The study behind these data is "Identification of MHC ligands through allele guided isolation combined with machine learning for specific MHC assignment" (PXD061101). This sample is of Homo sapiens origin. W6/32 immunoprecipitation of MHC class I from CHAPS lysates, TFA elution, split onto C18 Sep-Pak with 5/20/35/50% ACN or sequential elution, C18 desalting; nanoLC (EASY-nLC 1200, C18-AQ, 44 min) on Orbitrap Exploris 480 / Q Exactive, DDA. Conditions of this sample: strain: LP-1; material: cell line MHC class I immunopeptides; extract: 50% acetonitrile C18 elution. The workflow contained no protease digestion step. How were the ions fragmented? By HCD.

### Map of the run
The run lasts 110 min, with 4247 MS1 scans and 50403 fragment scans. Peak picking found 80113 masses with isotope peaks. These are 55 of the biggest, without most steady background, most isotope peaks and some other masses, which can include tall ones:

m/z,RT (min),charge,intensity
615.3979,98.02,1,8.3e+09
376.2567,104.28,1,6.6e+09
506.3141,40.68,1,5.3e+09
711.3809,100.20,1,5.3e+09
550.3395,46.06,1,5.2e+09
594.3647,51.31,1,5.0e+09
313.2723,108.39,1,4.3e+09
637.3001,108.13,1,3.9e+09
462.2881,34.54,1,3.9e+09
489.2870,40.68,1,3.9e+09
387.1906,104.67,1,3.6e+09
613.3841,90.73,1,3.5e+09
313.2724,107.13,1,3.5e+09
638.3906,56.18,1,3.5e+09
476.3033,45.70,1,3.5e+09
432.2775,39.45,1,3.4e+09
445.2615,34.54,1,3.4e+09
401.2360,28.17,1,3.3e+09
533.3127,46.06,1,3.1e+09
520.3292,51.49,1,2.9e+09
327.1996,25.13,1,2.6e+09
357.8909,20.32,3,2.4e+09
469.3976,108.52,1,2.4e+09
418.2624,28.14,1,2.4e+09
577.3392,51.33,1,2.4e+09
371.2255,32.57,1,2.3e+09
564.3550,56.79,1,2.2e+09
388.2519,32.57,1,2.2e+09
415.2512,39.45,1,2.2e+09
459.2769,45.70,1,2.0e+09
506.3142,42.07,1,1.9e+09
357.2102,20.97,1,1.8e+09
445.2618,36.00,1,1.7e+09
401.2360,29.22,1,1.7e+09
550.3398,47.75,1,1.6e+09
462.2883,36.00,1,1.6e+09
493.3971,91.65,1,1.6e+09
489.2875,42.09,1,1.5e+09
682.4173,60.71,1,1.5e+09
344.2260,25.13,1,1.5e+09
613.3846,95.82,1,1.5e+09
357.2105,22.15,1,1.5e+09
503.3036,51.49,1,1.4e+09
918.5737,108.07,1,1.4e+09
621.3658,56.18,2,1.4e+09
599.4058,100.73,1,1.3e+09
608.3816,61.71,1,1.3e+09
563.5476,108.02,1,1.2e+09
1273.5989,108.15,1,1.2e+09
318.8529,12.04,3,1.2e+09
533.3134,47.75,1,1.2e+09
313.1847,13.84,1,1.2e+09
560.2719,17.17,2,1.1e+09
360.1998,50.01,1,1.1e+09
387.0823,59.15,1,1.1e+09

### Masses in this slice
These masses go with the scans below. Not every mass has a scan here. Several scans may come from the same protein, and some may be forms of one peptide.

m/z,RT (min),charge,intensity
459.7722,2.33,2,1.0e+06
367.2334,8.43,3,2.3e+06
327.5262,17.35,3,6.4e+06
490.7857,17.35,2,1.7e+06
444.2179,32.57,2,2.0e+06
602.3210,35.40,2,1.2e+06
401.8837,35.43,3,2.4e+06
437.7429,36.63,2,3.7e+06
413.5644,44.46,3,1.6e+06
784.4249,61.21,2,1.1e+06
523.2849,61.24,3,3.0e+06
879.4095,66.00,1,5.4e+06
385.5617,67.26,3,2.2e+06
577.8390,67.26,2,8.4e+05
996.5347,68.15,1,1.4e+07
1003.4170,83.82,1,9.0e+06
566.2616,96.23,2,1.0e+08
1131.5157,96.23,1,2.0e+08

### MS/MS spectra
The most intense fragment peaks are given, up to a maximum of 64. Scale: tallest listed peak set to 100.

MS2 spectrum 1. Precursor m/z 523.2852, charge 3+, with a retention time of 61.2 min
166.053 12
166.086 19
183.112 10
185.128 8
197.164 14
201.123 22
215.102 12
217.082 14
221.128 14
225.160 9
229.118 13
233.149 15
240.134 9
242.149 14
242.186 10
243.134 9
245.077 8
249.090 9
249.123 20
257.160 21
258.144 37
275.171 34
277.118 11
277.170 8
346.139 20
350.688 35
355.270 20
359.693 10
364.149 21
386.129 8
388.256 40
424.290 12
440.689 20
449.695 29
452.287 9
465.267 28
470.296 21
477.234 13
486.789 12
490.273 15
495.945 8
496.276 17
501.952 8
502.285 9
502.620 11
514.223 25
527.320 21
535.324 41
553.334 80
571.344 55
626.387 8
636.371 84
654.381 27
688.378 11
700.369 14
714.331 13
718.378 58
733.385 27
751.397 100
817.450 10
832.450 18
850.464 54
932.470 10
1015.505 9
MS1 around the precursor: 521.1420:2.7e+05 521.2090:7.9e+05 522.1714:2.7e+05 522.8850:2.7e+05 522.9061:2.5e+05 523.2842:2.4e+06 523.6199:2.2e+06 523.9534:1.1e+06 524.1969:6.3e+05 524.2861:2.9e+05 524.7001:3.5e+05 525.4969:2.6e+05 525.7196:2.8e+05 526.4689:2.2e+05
Peak identities: 201.123: LD-CO internal, 215.102: VD internal, 217.082: DT internal, 221.128: TF-CO internal, 225.160: b2-NH3, 229.118: LD internal, 242.149: LQ internal, 242.186: b2, 249.090: TM[+15.9949] internal, 249.123: TF internal, 257.160: y2-H2O, 258.144: y2-NH3, 275.171: y2, 277.170: b5-H2O++, 346.139: DTF-H2O internal, 350.688: b6-H2O++, 355.270: b3, 359.693: b6++, 364.149: DTF internal, 388.256: y3, 452.287: b4-H2O, 470.296: b4, 477.234: DTFL internal, 501.952: precursor-CH4SO+++, 502.285: precursor-CH4SO+++ isotope, 502.620: precursor-CH4SO+++ 2nd isotope, 535.324: y4, 553.334: b5-H2O, 571.344: b5, 636.371: y5, 654.381: b6-CH4SO, 700.369: b6-H2O, 718.378: b6, 733.385: y6-H2O, 751.397: y6, 817.450: b7, 832.450: y7-H2O, 850.464: y7, 932.470: b8, 1015.505: b9-H2O
Peptide: KLLDTM[+15.9949]VDTFLQK [confident]
Protein: Polyamine-modulated factor 1 (PMF1, Q6P1K2)

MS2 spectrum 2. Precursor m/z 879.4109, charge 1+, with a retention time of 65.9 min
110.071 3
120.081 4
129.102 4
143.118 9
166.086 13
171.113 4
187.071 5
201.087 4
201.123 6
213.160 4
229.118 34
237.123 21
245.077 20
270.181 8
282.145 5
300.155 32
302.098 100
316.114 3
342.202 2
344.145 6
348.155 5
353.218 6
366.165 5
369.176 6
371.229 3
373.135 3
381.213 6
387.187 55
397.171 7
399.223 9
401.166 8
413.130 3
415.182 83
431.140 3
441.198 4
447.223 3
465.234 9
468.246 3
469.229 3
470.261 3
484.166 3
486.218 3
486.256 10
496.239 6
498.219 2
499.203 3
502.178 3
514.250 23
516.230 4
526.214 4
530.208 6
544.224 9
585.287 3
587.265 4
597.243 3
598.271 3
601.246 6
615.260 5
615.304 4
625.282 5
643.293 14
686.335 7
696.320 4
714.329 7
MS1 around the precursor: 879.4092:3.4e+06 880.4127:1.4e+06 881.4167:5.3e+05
Peak identities: 120.081: imm. F, 143.118: GI-CO internal, 166.086: y1, 171.113: GI internal, 187.071: EG internal, 201.087: EA internal, 201.123: VE-CO internal, 213.160: IV internal, 229.118: VE internal, 237.123: y2, 245.077: b2, 270.181: GIV internal, 282.145: EGI-H2O internal, 300.155: EGI internal, 302.098: b3, 342.202: IVE internal, 348.155: y3-H2O, 366.165: y3, 387.187: a4, 397.171: b4-H2O, 399.223: EGIV internal, 415.182: b4, 447.223: y4-H2O, 465.234: y4, 486.256: a5, 496.239: b5-H2O, 514.250: b5, 625.282: b6-H2O, 643.293: b6, 686.335: a7, 696.320: b7-H2O, 714.329: b7
Peptide: DEGIVEAF [confident]
Protein: Carbohydrate deacetylase (YDJC, A8MPS7)

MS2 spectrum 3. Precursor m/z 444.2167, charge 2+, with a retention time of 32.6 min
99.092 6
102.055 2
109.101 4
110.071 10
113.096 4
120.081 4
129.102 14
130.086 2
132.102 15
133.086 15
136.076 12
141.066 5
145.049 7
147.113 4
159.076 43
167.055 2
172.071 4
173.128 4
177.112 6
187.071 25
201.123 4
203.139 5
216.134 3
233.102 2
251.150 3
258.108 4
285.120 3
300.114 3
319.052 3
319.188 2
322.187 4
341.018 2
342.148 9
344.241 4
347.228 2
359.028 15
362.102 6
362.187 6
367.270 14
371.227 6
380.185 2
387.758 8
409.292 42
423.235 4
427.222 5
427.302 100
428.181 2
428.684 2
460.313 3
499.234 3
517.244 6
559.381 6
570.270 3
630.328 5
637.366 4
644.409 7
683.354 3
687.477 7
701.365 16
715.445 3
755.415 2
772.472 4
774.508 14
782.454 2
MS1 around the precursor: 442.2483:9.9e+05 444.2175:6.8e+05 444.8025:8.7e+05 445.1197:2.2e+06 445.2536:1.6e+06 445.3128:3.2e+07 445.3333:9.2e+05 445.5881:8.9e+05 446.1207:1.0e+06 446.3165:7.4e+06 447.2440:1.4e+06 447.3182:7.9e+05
Peak identities: 110.071: imm. H, 132.102: y1, 159.076: a2, 187.071: b2, 258.108: b3, 322.187: ALH internal, 380.185: y3, 423.235: ALHT internal, 499.234: y4-H2O, 517.244: y4, 630.328: y5, 637.366: y6-CH4SO, 683.354: y6-H2O, 701.365: y6
Peptide: DAALHTM[+15.9949]L [confident]
Protein: N-alpha-acetyltransferase 35, NatC auxiliary subunit (NAA35, Q5VZE5)
Another precursor seems to contribute: NGAARLTAL [z=2] - 172.071: b2, 203.139: y2, 644.409: y6, 715.445: y7, 755.415: b8, 772.472: y8

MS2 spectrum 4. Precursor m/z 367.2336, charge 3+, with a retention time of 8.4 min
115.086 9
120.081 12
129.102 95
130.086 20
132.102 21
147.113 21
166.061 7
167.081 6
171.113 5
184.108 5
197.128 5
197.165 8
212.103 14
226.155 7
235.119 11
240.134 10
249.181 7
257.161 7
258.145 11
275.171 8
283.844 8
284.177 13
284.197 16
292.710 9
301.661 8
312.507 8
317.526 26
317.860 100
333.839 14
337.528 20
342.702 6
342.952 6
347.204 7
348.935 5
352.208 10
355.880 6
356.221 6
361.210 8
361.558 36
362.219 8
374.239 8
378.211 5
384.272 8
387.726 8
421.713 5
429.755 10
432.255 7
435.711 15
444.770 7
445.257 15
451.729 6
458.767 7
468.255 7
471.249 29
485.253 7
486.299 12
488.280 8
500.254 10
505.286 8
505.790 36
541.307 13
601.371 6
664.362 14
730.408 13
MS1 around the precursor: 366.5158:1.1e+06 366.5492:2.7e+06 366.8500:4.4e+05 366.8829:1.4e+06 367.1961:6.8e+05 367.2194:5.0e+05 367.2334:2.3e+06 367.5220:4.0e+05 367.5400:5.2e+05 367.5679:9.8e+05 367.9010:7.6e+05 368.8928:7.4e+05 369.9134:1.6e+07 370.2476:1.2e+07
Peak identities: 129.102: y1-H2O, 130.086: y1-NH3, 147.113: y1, 257.161: y2-H2O, 258.145: y2-NH3, 275.171: y2, 361.558: precursor-NH3+++, 374.239: y3, 429.755: y7++, 486.299: y8++, 488.280: y4, 601.371: y5, 730.408: y6
Peptide: KIKEINVQK [confident]
Protein: Structural maintenance of chromosomes protein 5 (SMC5, Q8IY18)

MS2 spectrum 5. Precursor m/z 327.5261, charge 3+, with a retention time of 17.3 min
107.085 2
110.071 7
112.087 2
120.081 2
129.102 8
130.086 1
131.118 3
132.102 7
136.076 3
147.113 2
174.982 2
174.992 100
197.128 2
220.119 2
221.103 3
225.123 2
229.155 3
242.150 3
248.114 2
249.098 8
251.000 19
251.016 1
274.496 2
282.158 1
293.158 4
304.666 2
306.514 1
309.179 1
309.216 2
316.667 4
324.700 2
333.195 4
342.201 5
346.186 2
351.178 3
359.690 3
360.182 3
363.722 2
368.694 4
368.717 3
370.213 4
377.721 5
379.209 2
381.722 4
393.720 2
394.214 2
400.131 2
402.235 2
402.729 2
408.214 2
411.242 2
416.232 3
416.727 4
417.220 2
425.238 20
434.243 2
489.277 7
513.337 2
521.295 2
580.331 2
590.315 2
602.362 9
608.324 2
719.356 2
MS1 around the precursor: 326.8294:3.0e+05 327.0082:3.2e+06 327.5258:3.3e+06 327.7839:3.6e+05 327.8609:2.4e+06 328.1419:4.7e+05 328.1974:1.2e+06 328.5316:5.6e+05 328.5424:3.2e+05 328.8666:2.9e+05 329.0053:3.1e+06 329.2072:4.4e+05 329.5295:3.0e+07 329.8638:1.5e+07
Peak identities: 110.071: imm. H, 112.087: imm. R-NH3, 132.102: y1, 225.123: b2-NH3, 242.150: b2, 324.700: b5++, 370.213: y6++, 379.209: b3, 381.722: b6++, 416.232: b7-H2O++, 416.727: b7-NH3++, 425.238: b7++, 434.243: y7++, 489.277: y4, 521.295: HIRN internal, 602.362: y5
Peptide: LQHIRNSL [confident]
Protein: Eukaryotic translation initiation factor 6 (EIF6, P56537)

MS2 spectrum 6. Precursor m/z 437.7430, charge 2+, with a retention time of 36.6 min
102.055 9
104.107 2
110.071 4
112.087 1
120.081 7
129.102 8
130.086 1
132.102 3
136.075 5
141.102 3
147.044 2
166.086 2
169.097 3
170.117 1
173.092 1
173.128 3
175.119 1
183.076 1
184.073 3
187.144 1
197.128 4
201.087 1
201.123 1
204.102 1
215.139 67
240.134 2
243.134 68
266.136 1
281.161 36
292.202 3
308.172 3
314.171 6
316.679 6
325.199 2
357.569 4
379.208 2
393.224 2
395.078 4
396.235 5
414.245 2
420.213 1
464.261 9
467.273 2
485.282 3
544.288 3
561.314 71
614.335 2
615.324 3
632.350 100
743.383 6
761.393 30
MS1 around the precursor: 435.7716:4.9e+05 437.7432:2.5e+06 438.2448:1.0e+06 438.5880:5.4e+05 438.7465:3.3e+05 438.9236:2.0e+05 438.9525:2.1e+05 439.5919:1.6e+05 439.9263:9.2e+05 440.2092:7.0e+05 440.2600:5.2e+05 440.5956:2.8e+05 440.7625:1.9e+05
Peak identities: 102.055: imm. E, 112.087: imm. R-NH3, 120.081: imm. F, 141.102: AP-CO internal, 166.086: y1, 169.097: AP internal, 173.092: EA-CO internal, 183.076: EA-H2O internal, 201.087: EA internal, 215.139: a2, 240.134: APA internal, 243.134: b2, 281.161: y5++, 314.171: b3, 316.679: y6++, 325.199: PAR internal, 393.224: y3, 396.235: APAR internal, 464.261: y4, 544.288: y5-NH3, 561.314: y5, 615.324: y6-NH3, 632.350: y6, 743.383: y7-H2O, 761.393: y7
Peptide: LEAPARAF [confident]
Protein: Carbohydrate deacetylase (YDJC, A8MPS7)

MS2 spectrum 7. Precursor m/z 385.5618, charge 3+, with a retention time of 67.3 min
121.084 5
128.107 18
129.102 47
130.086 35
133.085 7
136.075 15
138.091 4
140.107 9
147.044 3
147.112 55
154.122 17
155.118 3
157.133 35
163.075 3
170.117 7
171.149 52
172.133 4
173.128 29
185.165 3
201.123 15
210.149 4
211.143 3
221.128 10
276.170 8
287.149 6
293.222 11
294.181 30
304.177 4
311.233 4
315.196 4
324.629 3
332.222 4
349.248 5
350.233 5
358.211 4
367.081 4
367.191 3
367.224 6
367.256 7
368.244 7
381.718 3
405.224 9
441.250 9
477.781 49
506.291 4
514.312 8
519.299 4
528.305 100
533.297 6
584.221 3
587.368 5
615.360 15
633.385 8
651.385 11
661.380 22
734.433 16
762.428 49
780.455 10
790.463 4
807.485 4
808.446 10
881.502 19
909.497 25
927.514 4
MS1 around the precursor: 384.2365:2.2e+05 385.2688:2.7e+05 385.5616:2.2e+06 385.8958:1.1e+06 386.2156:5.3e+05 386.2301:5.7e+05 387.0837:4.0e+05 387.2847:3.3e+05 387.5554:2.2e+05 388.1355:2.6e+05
Peak identities: 129.102: y1-H2O, 130.086: y1-NH3, 147.112: y1, 173.128: a2, 201.123: b2, 221.128: y3++, 276.170: y2-H2O, 294.181: y2, 358.211: PLF internal, 405.224: TFR internal, 441.250: y3, 477.781: y7++, 514.312: FRPL internal, 519.299: y8-H2O++, 528.305: y8++, 651.385: y5, 790.463: y6-NH3, 807.485: y6
Peptide: VTFRPLFFK [confident]
Protein: HEAT repeat-containing protein 1 (HEATR1, Q9H583)

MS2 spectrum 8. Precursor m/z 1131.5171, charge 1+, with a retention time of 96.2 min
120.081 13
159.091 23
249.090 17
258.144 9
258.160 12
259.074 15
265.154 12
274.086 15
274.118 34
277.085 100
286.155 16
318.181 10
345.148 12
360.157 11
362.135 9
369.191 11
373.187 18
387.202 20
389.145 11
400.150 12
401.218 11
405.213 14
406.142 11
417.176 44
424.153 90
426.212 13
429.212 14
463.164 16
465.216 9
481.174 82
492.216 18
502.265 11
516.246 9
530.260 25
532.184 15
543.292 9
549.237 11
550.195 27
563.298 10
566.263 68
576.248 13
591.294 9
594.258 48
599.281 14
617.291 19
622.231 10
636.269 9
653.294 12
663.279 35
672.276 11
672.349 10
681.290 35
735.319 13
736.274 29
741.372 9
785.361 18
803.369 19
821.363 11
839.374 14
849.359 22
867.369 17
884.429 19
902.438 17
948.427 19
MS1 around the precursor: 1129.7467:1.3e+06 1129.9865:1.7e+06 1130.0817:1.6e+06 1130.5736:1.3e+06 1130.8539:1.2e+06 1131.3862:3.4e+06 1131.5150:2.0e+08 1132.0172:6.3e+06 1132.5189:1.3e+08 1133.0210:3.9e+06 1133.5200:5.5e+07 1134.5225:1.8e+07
Peak identities: 120.081: imm. F, 159.091: imm. W, 249.090: a2, 258.144: GLS internal, 258.160: WV-CO internal, 265.154: y2, 274.118: SW internal, 277.085: b2, 286.155: WV internal, 318.181: FGL internal, 360.157: b3-CH4SO, 369.191: LSW-H2O internal, 373.187: SWV internal, 387.202: LSW internal, 405.213: FGLS internal, 417.176: b4-CH4SO, 424.153: b3, 463.164: b4-H2O, 481.174: b4, 530.260: b5-CH4SO, 566.263: a5, 576.248: b5-H2O, 594.258: b5, 617.291: b6-CH4SO, 653.294: a6, 663.279: b6-H2O, 681.290: b6, 803.369: b7-CH4SO, 839.374: a7, 849.359: b7-H2O, 867.369: b7, 902.438: b8-CH4SO, 948.427: b8-H2O
Peptide: M[+15.9949]EFGLSWVF [confident]
Protein: Immunoglobulin heavy variable 3-30-5 (IGHV3-30-5, P0DP03) (or a close relative)

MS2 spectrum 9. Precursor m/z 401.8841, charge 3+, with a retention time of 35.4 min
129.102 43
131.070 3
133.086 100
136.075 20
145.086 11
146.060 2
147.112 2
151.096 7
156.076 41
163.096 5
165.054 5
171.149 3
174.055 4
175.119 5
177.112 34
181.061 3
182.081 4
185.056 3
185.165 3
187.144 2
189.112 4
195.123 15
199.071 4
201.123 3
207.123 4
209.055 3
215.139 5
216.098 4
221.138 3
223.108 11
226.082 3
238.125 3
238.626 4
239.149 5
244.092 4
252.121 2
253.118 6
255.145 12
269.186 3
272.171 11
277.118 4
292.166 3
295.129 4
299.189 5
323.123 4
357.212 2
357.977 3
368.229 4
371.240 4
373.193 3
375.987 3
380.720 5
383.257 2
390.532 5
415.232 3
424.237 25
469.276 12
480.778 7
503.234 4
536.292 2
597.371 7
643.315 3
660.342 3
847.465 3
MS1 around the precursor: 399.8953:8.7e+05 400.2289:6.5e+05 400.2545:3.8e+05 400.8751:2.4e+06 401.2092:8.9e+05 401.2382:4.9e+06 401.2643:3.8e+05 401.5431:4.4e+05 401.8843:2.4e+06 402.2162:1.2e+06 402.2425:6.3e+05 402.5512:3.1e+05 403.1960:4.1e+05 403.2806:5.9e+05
Peak identities: 136.075: imm. Y, 156.076: y1, 216.098: a2, 226.082: b2-H2O, 244.092: b2, 255.145: y2, 299.189: y5++, 368.229: y3, 380.720: y6++, 415.232: y7-H2O++, 424.237: y7++, 469.276: y4, 480.778: y8++, 536.292: y9-H2O++, 597.371: y5, 847.465: y7
Peptide: NELSYKTIVH [confident]
Protein: COP9 signalosome complex subunit 4 (COPS4, Q9BT78)

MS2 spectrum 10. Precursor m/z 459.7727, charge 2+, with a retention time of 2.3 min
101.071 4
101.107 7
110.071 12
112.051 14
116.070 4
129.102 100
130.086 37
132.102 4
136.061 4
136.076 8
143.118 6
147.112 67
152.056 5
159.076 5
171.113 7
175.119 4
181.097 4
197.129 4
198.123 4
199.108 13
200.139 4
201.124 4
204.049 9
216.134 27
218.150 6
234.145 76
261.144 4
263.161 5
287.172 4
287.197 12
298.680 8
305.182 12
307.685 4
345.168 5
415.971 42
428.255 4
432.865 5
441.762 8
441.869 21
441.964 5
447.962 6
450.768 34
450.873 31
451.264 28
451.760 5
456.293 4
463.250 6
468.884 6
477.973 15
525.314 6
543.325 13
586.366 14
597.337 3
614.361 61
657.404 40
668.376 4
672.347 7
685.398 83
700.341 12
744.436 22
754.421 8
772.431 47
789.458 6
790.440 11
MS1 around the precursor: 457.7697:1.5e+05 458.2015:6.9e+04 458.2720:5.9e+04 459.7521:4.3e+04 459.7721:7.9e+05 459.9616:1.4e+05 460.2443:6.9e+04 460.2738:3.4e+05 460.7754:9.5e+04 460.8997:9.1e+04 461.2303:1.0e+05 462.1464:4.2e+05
Peak identities: 101.107: imm. K, 129.102: y1-H2O, 130.086: y1-NH3, 147.112: y1, 159.076: SA internal, 201.124: IS internal, 216.134: y2-H2O, 234.145: y2, 263.161: b5-H2O++, 287.172: y3-H2O, 298.680: b6-H2O++, 305.182: y3, 307.685: b6++, 450.768: precursor-H2O++, 456.293: b4, 463.250: y5, 525.314: b5-H2O, 543.325: b5, 586.366: a6, 597.337: b6-NH3, 614.361: b6, 657.404: a7, 668.376: b7-NH3, 685.398: b7, 744.436: a8, 754.421: b8-H2O, 772.431: b8
Peptide: RISVSAASK [confident]
Protein: Proteasome subunit beta type-8 (PSMB8, P28062)

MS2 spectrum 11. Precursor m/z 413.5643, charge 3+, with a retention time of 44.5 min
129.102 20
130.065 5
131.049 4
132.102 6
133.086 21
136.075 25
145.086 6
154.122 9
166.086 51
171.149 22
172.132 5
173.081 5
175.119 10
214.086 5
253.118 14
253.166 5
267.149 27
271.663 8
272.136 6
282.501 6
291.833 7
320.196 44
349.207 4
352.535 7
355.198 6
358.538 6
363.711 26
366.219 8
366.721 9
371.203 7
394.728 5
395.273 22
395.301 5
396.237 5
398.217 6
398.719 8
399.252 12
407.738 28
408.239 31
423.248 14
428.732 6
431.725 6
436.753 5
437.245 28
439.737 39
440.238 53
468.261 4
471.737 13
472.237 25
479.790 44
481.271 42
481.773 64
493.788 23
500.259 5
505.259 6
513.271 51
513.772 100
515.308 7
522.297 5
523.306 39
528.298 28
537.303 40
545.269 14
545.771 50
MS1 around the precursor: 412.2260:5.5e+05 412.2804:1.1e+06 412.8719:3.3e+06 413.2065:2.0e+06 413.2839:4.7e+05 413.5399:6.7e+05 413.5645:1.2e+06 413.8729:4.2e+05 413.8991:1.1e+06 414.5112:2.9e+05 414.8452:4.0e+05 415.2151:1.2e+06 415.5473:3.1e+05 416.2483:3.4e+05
Peak identities: 136.075: imm. Y, 166.086: y1, 253.118: y2, 253.166: b2-NH3, 355.198: b5-NH3++, 363.711: b5++, 428.732: b6-NH3++, 437.245: b6++, 493.788: b7++, 513.271: y4, 528.298: b8-H2O++, 537.303: b8++
Peptide: IRYHRFISF [fairly confident]
Protein: Phosphatidate cytidylyltransferase 1 (CDS1, Q92903)

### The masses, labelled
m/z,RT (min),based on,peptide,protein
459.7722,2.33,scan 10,RISVSAASK,PSMB8
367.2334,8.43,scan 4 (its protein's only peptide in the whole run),KIKEINVQK,SMC5 (rests on one peptide)
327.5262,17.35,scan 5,LQHIRNSL,EIF6
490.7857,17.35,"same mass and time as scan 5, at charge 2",LQHIRNSL,EIF6
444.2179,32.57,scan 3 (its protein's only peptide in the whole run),DAALHTM[+15.9949]L,NAA35 (rests on one peptide)
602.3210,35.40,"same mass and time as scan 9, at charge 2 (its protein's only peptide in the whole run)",NELSYKTIVH,COPS4 (rests on one peptide)
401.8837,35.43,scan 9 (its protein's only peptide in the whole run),NELSYKTIVH,COPS4 (rests on one peptide)
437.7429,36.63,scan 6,LEAPARAF,YDJC
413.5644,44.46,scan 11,IRYHRFISF,CDS1
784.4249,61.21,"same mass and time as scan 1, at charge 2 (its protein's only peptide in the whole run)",KLLDTM[+15.9949]VDTFLQK,PMF1 (rests on one peptide)
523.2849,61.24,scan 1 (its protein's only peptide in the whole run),KLLDTM[+15.9949]VDTFLQK,PMF1 (rests on one peptide)
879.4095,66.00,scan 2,DEGIVEAF,YDJC
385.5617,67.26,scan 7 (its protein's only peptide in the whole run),VTFRPLFFK,HEATR1 (rests on one peptide)
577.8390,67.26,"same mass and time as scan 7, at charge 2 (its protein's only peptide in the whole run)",VTFRPLFFK,HEATR1 (rests on one peptide)
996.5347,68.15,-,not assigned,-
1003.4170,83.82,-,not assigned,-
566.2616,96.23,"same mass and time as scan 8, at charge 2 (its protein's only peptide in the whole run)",M[+15.9949]EFGLSWVF,IGHV3-30-5 (or a close relative) (rests on one peptide)
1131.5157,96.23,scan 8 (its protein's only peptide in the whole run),M[+15.9949]EFGLSWVF,IGHV3-30-5 (or a close relative) (rests on one peptide)

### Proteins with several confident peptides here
- Scans 2 and 6: 2 peptides of Carbohydrate deacetylase (YDJC, A8MPS7). These scans cover residues 22-29 and 173-180 of its 323 residues.